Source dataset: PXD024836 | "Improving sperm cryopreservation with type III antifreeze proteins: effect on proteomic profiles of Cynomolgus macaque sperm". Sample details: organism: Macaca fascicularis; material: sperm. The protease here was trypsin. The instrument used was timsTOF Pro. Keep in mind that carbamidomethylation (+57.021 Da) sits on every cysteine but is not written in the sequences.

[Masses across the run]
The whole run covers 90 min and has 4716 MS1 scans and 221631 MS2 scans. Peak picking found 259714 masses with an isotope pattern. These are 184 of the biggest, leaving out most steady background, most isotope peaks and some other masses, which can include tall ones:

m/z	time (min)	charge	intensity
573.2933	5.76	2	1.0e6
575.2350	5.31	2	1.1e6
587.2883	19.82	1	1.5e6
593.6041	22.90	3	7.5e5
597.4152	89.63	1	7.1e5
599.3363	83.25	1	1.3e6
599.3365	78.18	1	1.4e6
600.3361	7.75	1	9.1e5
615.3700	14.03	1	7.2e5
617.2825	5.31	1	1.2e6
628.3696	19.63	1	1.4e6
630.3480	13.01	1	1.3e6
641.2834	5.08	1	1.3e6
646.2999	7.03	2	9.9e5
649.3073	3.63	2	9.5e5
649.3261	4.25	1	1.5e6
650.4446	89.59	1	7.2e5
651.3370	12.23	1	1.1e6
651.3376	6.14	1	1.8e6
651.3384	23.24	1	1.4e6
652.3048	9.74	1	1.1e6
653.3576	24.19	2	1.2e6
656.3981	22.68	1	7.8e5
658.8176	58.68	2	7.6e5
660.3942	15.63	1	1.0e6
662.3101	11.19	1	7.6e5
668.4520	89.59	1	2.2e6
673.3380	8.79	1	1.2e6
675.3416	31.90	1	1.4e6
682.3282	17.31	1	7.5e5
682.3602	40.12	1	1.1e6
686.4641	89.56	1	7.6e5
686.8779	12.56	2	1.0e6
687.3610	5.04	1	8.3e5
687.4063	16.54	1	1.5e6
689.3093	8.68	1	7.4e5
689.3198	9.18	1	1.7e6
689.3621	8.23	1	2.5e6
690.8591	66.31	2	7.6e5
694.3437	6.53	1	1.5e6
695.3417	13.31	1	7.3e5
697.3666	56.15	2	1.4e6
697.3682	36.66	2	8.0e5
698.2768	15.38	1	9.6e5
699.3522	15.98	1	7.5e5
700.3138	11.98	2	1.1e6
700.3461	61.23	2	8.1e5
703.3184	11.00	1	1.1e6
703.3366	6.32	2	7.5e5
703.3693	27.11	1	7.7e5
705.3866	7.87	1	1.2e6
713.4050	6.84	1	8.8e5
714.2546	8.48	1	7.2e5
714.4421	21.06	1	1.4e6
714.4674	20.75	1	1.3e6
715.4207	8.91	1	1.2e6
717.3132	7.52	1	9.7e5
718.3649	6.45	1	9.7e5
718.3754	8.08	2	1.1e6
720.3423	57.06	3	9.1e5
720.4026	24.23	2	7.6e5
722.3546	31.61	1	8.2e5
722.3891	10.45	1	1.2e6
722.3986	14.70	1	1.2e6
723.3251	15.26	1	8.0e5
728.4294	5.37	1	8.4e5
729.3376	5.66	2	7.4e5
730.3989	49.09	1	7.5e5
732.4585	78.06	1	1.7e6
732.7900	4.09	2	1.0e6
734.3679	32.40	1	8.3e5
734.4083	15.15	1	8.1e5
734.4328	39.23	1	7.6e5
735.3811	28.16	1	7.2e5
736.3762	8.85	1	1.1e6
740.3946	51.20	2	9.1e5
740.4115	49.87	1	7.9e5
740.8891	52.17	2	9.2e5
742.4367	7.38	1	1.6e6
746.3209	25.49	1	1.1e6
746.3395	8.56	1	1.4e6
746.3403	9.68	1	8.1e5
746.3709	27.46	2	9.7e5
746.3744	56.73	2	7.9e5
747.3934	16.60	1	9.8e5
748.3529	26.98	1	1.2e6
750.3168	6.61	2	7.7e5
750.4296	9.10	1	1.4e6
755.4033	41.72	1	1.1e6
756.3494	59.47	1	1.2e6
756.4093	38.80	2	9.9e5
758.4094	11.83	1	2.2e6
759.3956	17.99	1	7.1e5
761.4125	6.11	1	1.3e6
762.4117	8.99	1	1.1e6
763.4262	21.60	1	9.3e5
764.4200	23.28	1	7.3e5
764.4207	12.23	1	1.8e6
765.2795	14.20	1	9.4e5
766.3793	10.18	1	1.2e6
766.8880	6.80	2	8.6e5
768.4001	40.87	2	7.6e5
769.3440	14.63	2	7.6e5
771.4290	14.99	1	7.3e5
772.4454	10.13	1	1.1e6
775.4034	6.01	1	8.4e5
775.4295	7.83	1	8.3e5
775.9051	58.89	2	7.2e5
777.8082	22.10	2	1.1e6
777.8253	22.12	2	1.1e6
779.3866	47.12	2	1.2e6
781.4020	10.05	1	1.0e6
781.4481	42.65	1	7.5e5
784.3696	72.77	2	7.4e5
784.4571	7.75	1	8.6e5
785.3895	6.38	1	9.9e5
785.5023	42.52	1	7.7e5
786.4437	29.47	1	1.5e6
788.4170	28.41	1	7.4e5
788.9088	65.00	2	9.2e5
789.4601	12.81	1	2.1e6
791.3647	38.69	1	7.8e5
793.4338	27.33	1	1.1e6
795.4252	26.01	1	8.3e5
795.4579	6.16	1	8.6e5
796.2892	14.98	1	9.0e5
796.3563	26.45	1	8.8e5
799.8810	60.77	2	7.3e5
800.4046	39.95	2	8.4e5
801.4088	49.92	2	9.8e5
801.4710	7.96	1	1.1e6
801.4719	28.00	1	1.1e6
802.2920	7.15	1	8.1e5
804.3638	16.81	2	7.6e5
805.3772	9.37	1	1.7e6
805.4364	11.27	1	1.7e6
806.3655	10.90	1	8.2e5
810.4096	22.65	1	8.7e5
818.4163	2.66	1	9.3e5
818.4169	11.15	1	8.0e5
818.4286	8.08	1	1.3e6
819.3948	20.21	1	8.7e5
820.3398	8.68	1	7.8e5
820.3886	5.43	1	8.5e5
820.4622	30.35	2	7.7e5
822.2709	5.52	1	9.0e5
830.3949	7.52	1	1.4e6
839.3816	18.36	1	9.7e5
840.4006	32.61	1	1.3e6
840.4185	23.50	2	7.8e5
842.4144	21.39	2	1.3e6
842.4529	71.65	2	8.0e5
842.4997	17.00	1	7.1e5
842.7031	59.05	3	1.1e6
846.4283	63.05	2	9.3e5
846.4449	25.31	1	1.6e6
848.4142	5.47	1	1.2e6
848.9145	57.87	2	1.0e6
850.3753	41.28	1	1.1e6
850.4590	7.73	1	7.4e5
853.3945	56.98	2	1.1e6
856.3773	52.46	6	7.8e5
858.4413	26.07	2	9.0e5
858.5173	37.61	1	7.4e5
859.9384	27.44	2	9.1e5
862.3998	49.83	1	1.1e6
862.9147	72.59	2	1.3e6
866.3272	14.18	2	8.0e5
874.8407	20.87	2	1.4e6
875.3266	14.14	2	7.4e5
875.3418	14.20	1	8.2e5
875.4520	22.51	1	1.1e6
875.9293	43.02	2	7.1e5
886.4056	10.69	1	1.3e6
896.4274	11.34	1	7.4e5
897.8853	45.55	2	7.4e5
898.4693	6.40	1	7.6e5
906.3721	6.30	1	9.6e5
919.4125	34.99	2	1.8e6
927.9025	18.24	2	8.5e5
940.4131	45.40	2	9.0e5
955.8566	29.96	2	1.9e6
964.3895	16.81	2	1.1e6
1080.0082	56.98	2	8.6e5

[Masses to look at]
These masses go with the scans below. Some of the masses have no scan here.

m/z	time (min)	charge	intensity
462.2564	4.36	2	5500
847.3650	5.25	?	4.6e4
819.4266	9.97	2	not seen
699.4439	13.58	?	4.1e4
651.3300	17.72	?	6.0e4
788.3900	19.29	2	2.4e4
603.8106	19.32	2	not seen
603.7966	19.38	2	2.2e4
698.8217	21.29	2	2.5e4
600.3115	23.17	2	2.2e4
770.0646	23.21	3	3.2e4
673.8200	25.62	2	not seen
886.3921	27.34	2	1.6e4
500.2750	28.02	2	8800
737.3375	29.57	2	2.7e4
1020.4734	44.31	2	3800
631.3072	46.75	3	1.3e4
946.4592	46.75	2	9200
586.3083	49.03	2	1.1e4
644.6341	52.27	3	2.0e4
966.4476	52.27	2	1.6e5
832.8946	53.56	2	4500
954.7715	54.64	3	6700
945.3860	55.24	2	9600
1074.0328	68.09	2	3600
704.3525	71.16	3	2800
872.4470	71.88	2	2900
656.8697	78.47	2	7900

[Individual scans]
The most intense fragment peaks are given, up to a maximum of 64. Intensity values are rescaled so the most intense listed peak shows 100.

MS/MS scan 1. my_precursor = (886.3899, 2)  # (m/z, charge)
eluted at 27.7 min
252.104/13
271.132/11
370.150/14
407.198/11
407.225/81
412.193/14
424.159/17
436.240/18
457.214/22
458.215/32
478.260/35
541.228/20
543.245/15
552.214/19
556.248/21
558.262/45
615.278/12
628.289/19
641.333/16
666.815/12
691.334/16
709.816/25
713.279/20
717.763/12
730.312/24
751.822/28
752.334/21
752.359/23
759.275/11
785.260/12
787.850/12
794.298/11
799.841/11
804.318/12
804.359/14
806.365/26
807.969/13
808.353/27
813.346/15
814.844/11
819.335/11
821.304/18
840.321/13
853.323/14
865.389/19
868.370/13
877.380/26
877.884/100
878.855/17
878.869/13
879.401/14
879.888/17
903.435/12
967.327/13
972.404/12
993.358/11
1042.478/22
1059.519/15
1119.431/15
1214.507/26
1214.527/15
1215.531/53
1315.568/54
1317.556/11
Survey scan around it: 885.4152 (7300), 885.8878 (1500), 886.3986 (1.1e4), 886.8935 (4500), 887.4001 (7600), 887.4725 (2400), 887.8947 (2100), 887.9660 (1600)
Ion assignments: prec-NH3^2 (877.884) | y3 (407.225) | y12 (1315.568) | b5 (558.262) | y4 (478.260) | y14^2 (808.353) | prec-H2O^2 (877.380) | b7 (730.312) | y9 (1042.478) | b4 (457.214) | b7-NH3 (713.279) | b5-NH3 (541.228) | b10-NH3 (1119.431) | y11 (1214.527) | y8 (879.401) | b6 (615.278) | y14-NH3^2 (799.841)
Hits:
1. VGNWTGDYQDGTAPYK, 0.90

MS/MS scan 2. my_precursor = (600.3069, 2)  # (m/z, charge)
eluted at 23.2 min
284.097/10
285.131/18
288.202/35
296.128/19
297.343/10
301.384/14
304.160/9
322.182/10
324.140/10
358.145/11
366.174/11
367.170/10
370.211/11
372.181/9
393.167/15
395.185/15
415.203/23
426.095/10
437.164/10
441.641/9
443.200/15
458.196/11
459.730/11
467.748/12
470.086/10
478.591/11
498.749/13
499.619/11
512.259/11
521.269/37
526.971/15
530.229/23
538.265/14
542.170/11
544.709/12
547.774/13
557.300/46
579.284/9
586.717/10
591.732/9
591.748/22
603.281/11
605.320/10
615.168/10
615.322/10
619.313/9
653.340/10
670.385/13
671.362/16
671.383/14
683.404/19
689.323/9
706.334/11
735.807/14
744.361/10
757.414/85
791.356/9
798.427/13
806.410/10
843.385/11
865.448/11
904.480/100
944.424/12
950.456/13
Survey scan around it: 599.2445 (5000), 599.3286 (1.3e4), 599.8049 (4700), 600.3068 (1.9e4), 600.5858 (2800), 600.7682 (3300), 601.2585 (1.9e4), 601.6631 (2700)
Ion assignments: y8 (904.480) | y7 (757.414) | y5 (557.300) | y9^2 (521.269) | y2 (288.202) | a4 (415.203) | b5 (530.229) | b3 (296.128) | b4 (443.200) | y6 (670.385) | y9-H2O^2 (512.259) | y7-H2O^2 (370.211)
Hits:
1. ASHFSLGPDLR, 0.99

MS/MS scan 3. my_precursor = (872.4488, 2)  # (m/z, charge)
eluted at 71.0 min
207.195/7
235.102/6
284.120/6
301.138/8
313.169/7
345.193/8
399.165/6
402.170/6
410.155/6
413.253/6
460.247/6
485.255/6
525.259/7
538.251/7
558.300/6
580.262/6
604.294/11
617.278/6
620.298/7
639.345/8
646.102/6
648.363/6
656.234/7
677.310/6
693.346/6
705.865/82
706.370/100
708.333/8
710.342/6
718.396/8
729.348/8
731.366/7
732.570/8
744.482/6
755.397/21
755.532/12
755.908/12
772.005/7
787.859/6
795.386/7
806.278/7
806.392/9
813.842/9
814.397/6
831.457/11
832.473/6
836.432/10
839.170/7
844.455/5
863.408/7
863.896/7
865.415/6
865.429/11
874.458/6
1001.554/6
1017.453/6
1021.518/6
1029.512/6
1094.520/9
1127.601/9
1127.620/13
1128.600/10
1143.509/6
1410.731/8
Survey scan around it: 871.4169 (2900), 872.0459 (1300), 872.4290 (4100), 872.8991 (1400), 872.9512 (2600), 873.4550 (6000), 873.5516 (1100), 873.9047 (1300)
Ion assignments: y14^2+i (706.370) | y14^2 (705.865) | y15^2 (755.397) | y11 (1127.620) | y8 (831.457) | y7 (718.396) | y14 (1410.731) | b6 (617.278) | b2 (235.102) | int. PAD (284.120)
Hits:
1. AYVPADPAQLAAQMLGK, 0.75
2. another sequence or form, 0.25

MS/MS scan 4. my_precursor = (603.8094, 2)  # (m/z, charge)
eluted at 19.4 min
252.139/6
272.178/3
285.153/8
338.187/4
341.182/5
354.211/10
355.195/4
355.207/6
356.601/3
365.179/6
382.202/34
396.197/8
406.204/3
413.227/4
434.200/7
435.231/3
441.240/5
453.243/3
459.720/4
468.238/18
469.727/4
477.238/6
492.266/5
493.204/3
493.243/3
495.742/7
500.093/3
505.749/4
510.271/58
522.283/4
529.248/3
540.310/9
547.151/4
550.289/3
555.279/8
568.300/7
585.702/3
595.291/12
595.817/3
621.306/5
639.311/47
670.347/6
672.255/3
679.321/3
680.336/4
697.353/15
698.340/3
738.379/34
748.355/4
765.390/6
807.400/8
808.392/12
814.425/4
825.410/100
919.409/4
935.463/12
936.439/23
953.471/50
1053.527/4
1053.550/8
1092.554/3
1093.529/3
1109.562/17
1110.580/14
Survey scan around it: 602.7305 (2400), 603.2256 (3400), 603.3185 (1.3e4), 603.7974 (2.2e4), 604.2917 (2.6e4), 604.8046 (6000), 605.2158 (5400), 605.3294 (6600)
Ion assignments: y7 (825.410) | y4 (510.271) | y8 (953.471) | y5 (639.311) | b4 (382.202) | y6 (738.379) | y8-NH3 (936.439) | y8-H2O^2 (468.238) | y10 (1109.562) | y8-H2O (935.463) | prec-NH3^2 (595.291) | y7-NH3 (808.392) | a4 (354.211) | a6 (540.310) | y10^2 (555.279) | int. GVQ (285.153) | y3-NH3 (396.197) | y7-H2O (807.400) | b6 (568.300) | b4-NH3 (365.179) | y8^2 (477.238) | y4-H2O (492.266) | y5-H2O (621.306) | y3 (413.227) | b6-H2O (550.289) | y4-NH3 (493.243)
Hits:
1. PGVQSVEPTHR, 0.99

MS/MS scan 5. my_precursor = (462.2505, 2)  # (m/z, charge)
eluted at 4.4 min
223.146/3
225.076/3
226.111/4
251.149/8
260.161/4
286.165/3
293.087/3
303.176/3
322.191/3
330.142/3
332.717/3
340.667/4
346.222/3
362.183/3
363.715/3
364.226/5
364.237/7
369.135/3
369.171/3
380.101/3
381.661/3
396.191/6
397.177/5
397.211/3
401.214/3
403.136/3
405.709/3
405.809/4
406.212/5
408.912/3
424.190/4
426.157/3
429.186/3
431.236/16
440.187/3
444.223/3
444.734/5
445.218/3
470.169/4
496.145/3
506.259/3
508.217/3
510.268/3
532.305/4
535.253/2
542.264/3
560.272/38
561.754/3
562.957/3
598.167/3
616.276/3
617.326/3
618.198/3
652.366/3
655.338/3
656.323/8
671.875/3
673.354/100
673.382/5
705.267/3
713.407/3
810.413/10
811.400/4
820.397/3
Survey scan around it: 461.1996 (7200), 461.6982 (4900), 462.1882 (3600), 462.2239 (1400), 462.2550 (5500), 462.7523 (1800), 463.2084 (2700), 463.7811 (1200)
Ion assignments: y5 (673.354) | y4 (560.272) | y3 (431.236) | y6 (810.413) | y5-NH3 (656.323) | b2 (251.149) | b3 (364.237) | y5-H2O (655.338) | y6^2 (405.709) | b3-H2O (346.222) | y4-H2O (542.264) | y2 (303.176)
Hits:
1. LHLEQQR, 0.98

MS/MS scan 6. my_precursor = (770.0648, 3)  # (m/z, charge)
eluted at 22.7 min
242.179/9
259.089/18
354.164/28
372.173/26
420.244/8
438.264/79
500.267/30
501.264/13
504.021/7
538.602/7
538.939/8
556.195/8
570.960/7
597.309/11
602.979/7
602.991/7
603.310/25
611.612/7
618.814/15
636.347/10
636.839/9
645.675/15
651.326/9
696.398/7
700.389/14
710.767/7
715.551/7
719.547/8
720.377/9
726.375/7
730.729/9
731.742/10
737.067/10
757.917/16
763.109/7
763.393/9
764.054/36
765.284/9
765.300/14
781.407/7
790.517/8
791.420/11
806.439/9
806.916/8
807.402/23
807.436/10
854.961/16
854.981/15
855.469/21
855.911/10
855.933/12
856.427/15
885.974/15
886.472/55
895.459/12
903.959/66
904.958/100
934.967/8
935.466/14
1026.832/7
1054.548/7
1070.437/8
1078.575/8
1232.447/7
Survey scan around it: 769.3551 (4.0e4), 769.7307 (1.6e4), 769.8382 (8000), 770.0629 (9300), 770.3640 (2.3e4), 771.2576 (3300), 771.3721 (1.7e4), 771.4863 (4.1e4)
Ion assignments: -
Hits: not identified

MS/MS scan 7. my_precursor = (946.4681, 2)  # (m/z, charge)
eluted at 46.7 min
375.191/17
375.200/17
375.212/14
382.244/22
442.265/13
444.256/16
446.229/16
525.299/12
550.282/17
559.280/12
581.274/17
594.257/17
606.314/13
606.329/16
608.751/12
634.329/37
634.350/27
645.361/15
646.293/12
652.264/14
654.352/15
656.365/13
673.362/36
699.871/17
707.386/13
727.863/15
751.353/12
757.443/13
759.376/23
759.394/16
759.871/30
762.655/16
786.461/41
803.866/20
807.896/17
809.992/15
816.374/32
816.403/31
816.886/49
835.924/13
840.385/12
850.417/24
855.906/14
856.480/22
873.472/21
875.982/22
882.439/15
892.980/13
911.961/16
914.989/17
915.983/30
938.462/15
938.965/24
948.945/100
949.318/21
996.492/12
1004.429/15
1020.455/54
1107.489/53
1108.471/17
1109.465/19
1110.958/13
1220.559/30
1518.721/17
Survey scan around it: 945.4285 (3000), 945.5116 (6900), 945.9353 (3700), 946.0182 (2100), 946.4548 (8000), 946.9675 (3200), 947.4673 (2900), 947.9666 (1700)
Ion assignments: y9 (1020.455) | y10 (1107.489) | y15^2 (816.403) | y14^2+i (759.871) | y11 (1220.559) | y6 (634.350) | y14^2 (759.376) | b3 (375.200) | y15-NH3^2 (807.896) | b6-H2O (654.352) | b5 (559.280)
Hits:
1. FLNPSLLSPECSPTTTK, 0.90

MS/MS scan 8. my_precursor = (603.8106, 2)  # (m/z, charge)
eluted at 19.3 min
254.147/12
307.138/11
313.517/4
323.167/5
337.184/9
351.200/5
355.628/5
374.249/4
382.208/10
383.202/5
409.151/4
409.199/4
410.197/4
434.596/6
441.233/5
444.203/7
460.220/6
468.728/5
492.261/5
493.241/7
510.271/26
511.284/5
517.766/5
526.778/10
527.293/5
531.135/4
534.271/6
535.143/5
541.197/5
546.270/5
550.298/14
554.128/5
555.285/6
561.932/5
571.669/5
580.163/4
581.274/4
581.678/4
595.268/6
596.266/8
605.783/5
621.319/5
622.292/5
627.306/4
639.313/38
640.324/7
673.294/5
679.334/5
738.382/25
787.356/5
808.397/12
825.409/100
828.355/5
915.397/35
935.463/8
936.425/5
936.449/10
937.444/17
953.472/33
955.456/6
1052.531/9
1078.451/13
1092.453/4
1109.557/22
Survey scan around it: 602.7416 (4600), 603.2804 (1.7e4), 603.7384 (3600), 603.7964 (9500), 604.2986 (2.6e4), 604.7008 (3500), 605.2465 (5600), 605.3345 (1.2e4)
Same precursor as scan 4 and at about the same time. Recurring here: scan 4's b4, y4, y5, y6, y7, y8, y10 and y10^2.
Ion assignments: y7 (825.409) | y5 (639.313) | y8 (953.472) | y4 (510.271) | y6 (738.382) | y10 (1109.557) | b6-H2O (550.298) | y7-NH3 (808.397) | b3 (254.147) | b4 (382.208) | y9^2 (526.778) | y8-NH3 (936.449) | y9 (1052.531) | y8-H2O (935.463) | y4-NH3 (493.241) | int. QSVE (444.203) | y10^2 (555.285) | y5-NH3 (622.292) | y10-H2O^2 (546.270) | b7-H2O (679.334) | y4-H2O (492.261) | y8-NH3^2 (468.728) | y9-H2O^2 (517.766)
Hits:
1. PGVQSVEPTHR, 0.99

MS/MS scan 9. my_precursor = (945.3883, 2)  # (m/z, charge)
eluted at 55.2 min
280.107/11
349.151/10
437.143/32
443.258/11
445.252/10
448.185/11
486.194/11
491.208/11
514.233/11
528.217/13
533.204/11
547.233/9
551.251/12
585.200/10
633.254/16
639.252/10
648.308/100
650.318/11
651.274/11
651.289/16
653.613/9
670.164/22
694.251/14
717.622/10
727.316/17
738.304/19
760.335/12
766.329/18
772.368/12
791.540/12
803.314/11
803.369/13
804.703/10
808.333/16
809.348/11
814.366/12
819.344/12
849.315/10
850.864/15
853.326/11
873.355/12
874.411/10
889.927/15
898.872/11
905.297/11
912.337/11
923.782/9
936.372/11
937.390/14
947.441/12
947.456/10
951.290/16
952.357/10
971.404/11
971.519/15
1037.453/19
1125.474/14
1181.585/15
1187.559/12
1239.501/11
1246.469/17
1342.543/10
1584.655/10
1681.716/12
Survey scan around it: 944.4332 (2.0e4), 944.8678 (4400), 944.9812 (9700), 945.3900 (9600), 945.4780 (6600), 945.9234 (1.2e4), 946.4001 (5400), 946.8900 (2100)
Ion assignments: y6 (648.308) | b3 (437.143) | y9 (1037.453) | y13^2 (727.316) | b5-H2O (633.254) | y7 (808.333) | y5 (551.251) | a2 (280.107) | b7 (853.326) | y11 (1239.501) | b5 (651.274) | prec-H2O^2 (936.372)
Hits:
1. FCELTDSTQCPGTSMR, 0.90

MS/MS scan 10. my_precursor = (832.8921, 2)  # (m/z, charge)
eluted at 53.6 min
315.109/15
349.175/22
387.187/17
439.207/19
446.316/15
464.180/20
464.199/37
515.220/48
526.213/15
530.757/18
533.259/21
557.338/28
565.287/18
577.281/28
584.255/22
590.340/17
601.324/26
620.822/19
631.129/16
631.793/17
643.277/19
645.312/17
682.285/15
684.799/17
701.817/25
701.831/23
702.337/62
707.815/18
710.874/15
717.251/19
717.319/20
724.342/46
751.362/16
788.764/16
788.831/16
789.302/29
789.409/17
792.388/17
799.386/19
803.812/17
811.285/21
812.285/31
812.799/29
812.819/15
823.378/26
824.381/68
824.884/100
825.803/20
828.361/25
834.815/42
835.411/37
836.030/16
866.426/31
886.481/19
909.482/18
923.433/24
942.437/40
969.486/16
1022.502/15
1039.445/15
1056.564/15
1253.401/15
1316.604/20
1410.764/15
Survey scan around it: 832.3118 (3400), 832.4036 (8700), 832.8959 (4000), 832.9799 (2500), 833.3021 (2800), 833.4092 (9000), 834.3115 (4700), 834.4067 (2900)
Ion assignments: prec-NH3^2+i (824.884) | prec-NH3^2 (824.381) | b4 (515.220) | y6 (724.342) | y4 (464.199) | y5 (577.281) | b7 (828.361) | b8-H2O (923.433) | y12^2 (701.831) | y3 (349.175) | b11 (1316.604) | b5 (643.277) | b12-NH3^2 (707.815) | y13^2 (751.362) | y9 (1022.502) | b6-H2O (682.285)
Hits:
1. YVDHQGQLFLDDSK, 0.99

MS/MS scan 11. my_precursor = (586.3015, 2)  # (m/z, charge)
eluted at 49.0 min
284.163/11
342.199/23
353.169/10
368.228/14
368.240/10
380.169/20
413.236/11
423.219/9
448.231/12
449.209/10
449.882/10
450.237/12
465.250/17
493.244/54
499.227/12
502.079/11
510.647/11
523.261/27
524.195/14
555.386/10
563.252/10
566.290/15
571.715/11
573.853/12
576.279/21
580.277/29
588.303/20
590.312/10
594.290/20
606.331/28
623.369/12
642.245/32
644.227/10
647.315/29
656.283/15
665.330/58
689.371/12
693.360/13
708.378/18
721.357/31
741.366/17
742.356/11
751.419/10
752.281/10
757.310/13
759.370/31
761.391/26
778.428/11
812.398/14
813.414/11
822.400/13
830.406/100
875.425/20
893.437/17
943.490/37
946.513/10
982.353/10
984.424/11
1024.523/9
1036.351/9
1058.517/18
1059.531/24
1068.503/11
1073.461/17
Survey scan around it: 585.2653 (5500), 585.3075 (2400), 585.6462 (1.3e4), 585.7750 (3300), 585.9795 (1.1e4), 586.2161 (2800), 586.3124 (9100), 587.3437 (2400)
Ion assignments: y8 (830.406) | y9 (943.490) | y7 (759.370) | b7 (721.357) | b3 (342.199) | y5 (588.303) | y10 (1058.517) | y7-H2O (741.366) | b6-H2O (566.290) | y8-H2O (812.398) | a7 (693.360) | b4 (413.236)
Hits:
1. LDLAGNHLTAF, 0.99

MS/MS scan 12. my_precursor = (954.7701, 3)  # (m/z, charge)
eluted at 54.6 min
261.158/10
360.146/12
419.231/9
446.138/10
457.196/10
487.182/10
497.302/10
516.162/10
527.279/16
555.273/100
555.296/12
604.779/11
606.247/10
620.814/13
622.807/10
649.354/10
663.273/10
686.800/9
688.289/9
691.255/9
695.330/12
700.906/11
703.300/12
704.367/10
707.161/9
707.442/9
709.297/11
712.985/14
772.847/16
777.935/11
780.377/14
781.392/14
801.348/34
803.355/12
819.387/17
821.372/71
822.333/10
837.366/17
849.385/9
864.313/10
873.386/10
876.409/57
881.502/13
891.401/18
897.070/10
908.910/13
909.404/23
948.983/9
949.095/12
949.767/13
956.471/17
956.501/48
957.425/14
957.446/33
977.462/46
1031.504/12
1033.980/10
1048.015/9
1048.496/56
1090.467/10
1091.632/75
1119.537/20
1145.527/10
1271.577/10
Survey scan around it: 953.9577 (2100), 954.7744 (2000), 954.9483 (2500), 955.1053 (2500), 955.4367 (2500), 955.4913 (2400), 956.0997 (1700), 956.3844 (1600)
Ion assignments: b6 (555.273) | y8 (876.409) | y10 (1048.496) | y9 (977.462) | y11 (1119.537) | y7 (819.387) | a6 (527.279) | b9 (780.377) | y15^2 (695.330) | prec-NH3^3 (949.095) | y17^2 (803.355) | y13-NH3^2 (622.807) | y6 (704.367) | y25-H2O^2 (1145.527) | y3 (419.231)
Hits:
1. VGDSPVPGAGAYADDTAGAAAATGDGDILMR, 0.90

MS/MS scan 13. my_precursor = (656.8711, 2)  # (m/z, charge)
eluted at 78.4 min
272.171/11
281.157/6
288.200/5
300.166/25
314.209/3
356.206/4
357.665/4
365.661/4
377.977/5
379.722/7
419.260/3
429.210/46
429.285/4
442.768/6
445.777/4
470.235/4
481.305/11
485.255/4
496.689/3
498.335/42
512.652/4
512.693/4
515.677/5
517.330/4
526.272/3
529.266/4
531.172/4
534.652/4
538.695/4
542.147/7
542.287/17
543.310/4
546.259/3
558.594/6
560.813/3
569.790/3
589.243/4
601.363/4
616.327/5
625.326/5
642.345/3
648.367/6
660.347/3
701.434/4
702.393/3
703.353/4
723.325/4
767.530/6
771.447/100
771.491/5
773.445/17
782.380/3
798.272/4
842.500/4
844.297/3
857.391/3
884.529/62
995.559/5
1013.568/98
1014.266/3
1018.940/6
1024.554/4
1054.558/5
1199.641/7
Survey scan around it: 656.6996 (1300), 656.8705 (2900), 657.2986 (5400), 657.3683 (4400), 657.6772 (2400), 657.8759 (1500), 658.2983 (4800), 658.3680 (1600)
Ion assignments: y6 (771.447) | y8 (1013.568) | y7 (884.529) | b3 (429.210) | y4 (498.335) | b2 (300.166) | b4 (542.287) | a2 (272.171) | y4-NH3 (481.305) | y9 (1199.641) | y7^2 (442.768) | y8-H2O (995.559) | y2 (288.200)
Hits:
1. LWELLCPLLR, 0.99

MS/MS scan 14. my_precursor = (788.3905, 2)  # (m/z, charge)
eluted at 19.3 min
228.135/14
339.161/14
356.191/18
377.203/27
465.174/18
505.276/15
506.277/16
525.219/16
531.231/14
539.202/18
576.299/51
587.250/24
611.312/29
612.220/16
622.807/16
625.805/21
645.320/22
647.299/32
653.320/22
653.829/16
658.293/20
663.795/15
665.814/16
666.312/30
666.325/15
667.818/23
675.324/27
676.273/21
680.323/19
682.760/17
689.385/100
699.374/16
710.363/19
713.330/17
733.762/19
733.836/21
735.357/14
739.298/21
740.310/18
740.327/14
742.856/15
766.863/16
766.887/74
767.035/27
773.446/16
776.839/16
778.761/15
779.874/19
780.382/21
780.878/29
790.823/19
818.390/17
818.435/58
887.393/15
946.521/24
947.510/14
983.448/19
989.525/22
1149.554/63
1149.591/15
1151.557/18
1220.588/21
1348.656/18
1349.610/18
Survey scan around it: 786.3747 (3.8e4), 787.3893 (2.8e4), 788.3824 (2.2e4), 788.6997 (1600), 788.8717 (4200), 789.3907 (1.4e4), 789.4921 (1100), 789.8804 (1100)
Ion assignments: y6 (689.385) | y9 (1149.554) | y7 (818.435) | y5 (576.299) | prec-NH3^2+2i (780.878) | y3 (377.203) | b5 (587.250) | y8 (989.525) | prec-NH3^2+i (780.382) | y10 (1220.588) | prec-NH3^2 (779.874) | b8-NH3 (983.448) | y11 (1348.656) | b3 (356.191) | y11-H2O^2 (665.814) | y4 (505.276) | b7 (887.393) | y11-NH3^2 (666.325) | int. QACK[Carbamyl] (531.231) | b2 (228.135) | b3-NH3 (339.161) | b6-H2O (740.327)
Hits:
1. NIQACK[Carbamyl]ELAQTTR, 0.90

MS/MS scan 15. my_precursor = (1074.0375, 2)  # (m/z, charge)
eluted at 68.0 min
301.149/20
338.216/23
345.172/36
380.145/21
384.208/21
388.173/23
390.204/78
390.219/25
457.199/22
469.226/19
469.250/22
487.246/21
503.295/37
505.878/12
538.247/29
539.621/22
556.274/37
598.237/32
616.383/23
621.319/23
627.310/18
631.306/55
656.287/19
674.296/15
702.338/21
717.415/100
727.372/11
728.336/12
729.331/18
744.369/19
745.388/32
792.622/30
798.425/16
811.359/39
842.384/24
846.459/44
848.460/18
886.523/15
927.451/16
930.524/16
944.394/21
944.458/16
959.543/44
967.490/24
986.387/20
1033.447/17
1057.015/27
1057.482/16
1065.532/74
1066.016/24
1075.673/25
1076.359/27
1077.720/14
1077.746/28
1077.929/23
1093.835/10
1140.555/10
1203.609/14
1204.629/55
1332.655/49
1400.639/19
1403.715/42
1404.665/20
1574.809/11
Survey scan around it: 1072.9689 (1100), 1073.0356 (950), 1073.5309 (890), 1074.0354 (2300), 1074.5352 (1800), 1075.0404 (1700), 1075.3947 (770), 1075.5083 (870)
Ion assignments: y6 (717.415) | y3 (390.204) | prec-NH3^2 (1065.532) | b7 (631.306) | y11 (1332.655) | y7 (846.459) | y8 (959.543) | y12 (1403.715) | y4 (503.295) | b6-H2O (556.274) | int. SSGL (345.172) | y18^2 (967.490) | y5 (616.383) | b5-H2O (469.250) | b5 (487.246) | y12^2 (702.338) | b3 (301.149) | b8 (744.369) | b10 (944.458) | b10-NH3 (927.451) | y10 (1203.609) | b8-NH3 (727.372)
Hits:
1. VNSVSSGLAEEDLETLLQSR, 0.99

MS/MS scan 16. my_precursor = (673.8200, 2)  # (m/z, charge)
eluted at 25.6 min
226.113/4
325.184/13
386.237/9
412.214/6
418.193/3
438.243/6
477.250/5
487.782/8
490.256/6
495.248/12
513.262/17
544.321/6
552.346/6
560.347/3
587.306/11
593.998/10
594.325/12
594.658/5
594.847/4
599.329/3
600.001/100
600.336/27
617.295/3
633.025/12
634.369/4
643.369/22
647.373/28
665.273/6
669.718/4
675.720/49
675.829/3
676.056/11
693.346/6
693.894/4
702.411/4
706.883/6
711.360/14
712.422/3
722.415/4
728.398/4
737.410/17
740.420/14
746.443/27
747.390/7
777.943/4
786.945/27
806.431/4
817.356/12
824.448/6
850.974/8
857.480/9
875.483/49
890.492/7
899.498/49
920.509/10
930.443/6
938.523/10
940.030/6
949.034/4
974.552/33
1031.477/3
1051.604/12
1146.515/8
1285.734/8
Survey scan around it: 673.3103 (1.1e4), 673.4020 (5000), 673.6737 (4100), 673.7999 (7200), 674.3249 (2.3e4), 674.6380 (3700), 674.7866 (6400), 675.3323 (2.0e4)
Ion assignments: y7 (817.356) | y5 (587.306) | y10 (1146.515) | y8 (930.443) | y4 (490.256)
Hits:
1. SLDTLDDPDTVR, 0.90

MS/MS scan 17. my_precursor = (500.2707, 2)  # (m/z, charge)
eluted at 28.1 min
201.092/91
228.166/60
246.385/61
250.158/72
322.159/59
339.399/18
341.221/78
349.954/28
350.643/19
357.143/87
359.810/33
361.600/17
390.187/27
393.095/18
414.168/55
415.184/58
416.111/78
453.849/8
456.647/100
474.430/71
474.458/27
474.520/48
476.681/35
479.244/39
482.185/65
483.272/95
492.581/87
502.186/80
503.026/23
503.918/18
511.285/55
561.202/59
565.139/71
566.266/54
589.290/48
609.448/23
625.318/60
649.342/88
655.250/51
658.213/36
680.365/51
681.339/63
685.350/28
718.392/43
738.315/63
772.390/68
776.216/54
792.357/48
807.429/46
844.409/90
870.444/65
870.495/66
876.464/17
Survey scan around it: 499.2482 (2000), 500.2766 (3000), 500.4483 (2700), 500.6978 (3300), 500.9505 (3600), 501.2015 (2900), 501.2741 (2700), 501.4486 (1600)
Ion assignments: -
Hits: unknown

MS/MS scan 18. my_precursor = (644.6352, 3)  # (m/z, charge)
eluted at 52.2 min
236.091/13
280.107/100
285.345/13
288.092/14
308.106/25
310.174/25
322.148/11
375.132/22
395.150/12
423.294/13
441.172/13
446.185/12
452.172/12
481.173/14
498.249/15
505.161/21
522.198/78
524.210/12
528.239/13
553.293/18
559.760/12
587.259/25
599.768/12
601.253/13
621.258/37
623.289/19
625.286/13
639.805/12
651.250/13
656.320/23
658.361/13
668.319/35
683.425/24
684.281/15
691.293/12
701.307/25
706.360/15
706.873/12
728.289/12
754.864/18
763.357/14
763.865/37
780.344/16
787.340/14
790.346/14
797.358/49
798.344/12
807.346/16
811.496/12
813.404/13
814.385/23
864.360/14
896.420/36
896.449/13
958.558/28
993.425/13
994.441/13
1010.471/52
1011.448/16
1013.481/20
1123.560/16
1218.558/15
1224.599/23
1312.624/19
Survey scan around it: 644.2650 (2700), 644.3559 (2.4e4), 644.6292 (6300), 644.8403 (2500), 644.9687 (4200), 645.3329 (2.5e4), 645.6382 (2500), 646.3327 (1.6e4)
Ion assignments: a2 (280.107) | b4 (522.198) | y8 (1010.471) | y6 (797.358) | y7 (896.420) | y5 (668.319) | y2 (310.174) | b2 (308.106) | y10 (1224.599) | y11^2 (656.320) | y4 (553.293) | y9 (1123.560)
Hits:
1. CFVDVSTLNVEDKDYK, 0.99

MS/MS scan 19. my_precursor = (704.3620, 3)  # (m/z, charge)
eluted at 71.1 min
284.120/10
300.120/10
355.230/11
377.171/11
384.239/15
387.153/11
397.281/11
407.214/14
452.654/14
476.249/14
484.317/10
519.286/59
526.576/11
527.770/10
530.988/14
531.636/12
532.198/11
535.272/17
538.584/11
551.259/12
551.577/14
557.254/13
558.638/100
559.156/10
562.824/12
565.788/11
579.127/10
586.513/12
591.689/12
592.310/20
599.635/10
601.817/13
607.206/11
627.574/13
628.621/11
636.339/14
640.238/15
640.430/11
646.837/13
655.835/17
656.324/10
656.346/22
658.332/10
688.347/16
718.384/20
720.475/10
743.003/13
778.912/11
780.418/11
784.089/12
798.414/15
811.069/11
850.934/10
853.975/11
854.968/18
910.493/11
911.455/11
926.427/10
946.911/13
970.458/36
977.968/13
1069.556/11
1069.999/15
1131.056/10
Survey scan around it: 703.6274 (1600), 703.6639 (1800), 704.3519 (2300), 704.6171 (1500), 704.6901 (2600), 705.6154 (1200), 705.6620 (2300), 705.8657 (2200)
Ion assignments: y4 (519.286) | y9 (970.458) | y5 (656.346) | y12^2 (655.835) | y10^2 (535.272) | b7 (688.347) | y7 (798.414) | b6-H2O (557.254) | y12-H2O^2 (646.837) | int. ILQ (355.230) | b4-H2O (387.153) | int. GLIL (397.281) | y16^2 (853.975) | y10 (1069.556)
Hits:
1. STSEGLILQLVGDAAHPQFK, 0.90

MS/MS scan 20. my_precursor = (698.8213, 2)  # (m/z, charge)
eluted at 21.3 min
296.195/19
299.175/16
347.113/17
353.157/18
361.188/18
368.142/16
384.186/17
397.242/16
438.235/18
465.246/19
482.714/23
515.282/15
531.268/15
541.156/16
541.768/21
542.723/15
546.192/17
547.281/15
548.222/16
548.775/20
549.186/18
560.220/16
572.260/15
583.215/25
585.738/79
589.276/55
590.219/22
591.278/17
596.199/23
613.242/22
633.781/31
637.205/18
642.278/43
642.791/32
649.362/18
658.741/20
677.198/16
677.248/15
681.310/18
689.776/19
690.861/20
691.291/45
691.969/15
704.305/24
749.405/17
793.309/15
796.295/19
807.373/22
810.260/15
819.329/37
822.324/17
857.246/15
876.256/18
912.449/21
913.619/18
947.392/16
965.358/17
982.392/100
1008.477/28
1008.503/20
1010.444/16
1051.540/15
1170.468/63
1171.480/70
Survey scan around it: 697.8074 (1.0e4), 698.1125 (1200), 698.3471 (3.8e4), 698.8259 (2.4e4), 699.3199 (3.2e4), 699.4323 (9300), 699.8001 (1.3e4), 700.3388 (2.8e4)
Ion assignments: y7 (982.392) | y9^2 (585.738) | y9+i (1171.480) | y9 (1170.468) | y4 (589.276) | y10^2 (642.278) | y6 (819.329) | y5 (704.305) | b3-H2O (296.195) | y7-NH3 (965.358) | b4-H2O (397.242)
Hits:
1. LISTYDDHYNR, 0.99

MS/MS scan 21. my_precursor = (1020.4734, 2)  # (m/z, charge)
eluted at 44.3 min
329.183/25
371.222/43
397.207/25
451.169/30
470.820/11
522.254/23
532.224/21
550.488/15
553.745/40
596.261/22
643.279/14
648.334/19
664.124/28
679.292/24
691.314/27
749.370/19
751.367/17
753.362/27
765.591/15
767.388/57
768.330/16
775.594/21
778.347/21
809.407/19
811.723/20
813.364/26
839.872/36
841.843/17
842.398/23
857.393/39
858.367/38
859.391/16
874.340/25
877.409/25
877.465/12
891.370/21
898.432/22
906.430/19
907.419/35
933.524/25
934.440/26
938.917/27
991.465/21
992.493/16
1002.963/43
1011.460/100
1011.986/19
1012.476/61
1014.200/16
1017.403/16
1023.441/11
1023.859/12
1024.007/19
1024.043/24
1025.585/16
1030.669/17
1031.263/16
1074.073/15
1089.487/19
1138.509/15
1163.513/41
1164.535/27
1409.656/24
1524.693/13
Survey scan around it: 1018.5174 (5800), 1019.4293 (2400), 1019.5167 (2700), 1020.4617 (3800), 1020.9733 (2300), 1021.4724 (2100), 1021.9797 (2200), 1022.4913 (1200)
Ion assignments: prec-H2O^2 (1011.460) | y7 (767.388) | y11 (1163.513) | y10^2 (553.745) | b9 (934.440) | y15^2 (813.364) | b4-H2O (397.207) | b8 (877.409) | y13 (1409.656) | b7 (778.347) | y9 (991.465) | prec-NH3^2 (1011.986) | y10-NH3 (1089.487) | y7-H2O (749.370) | y17^2 (906.430) | y14 (1524.693)
Hits:
1. EVVSTDFVGDSHSSIFDAK, 0.99

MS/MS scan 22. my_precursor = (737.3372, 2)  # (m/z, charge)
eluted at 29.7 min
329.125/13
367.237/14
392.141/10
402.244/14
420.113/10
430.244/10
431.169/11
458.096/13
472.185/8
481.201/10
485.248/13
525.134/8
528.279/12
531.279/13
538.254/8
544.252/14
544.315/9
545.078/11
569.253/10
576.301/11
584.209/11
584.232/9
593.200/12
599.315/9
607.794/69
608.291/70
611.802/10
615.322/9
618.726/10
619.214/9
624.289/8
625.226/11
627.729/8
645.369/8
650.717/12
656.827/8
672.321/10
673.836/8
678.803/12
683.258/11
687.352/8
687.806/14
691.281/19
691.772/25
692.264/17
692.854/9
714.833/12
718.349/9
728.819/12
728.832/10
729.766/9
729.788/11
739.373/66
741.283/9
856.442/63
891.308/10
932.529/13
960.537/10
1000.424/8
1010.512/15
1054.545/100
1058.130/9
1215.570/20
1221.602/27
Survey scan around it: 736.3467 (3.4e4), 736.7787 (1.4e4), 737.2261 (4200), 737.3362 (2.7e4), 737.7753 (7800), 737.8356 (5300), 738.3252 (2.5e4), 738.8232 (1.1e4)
Ion assignments: y9 (1054.545) | y10^2+i (608.291) | y10^2 (607.794) | y7 (856.442) | y11^2 (687.806) | y3 (402.244) | y4 (531.279) | y11-H2O^2 (678.803) | a3 (392.141) | int. PDLEN (569.253) | prec-NH3^2 (728.832)
Hits:
1. VCCPTPDLENIR, 0.99

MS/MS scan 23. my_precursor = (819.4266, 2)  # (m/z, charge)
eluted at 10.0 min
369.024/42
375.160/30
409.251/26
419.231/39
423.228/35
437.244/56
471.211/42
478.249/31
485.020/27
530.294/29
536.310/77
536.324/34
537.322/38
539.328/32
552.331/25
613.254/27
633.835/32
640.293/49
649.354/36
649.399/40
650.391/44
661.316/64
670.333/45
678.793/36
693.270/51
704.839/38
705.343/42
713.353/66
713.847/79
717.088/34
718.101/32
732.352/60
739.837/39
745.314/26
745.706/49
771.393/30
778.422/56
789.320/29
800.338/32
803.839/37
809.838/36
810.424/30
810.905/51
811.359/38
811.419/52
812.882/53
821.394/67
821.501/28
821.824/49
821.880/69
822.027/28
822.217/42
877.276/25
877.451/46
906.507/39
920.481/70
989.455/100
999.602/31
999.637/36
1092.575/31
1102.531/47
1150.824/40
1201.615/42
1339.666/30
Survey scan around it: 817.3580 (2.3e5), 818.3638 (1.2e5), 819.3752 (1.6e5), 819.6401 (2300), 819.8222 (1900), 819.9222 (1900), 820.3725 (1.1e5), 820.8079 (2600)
Ion assignments: y9 (989.455) | y13^2 (713.353) | y6 (661.316) | y7 (732.352) | b4 (437.244) | prec-NH3^2 (810.905) | y10 (1102.531) | y13-NH3^2+i (705.343) | y11 (1201.615) | b6 (649.399) | b4-H2O (419.231) | b8 (906.507) | y13-NH3^2 (704.839) | b5 (536.324) | prec-H2O^2 (810.424) | a4 (409.251)
Hits:
1. VLSHVIEQANASQNK, 0.90

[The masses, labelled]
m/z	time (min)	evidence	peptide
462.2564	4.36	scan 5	LHLEQQR
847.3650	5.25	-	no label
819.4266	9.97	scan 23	VLSHVIEQANASQNK
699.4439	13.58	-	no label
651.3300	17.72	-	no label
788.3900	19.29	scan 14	NIQACK[Carbamyl]ELAQTTR
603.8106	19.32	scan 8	PGVQSVEPTHR
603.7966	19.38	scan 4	PGVQSVEPTHR
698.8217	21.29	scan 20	LISTYDDHYNR
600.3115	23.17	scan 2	ASHFSLGPDLR
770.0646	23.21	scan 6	no label
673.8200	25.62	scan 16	SLDTLDDPDTVR
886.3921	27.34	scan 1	VGNWTGDYQDGTAPYK
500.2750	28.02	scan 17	no label
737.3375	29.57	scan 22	VCCPTPDLENIR
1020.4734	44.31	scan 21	EVVSTDFVGDSHSSIFDAK
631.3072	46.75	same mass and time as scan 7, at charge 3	FLNPSLLSPECSPTTTK
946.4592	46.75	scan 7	FLNPSLLSPECSPTTTK
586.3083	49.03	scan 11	LDLAGNHLTAF
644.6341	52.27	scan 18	CFVDVSTLNVEDKDYK
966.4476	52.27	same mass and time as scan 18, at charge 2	CFVDVSTLNVEDKDYK
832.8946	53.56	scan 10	YVDHQGQLFLDDSK
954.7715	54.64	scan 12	VGDSPVPGAGAYADDTAGAAAATGDGDILMR
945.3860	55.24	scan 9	FCELTDSTQCPGTSMR
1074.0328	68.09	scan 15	VNSVSSGLAEEDLETLLQSR
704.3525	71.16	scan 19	STSEGLILQLVGDAAHPQFK
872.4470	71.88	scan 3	AYVPADPAQLAAQMLGK (uncertain)
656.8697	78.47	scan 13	LWELLCPLLR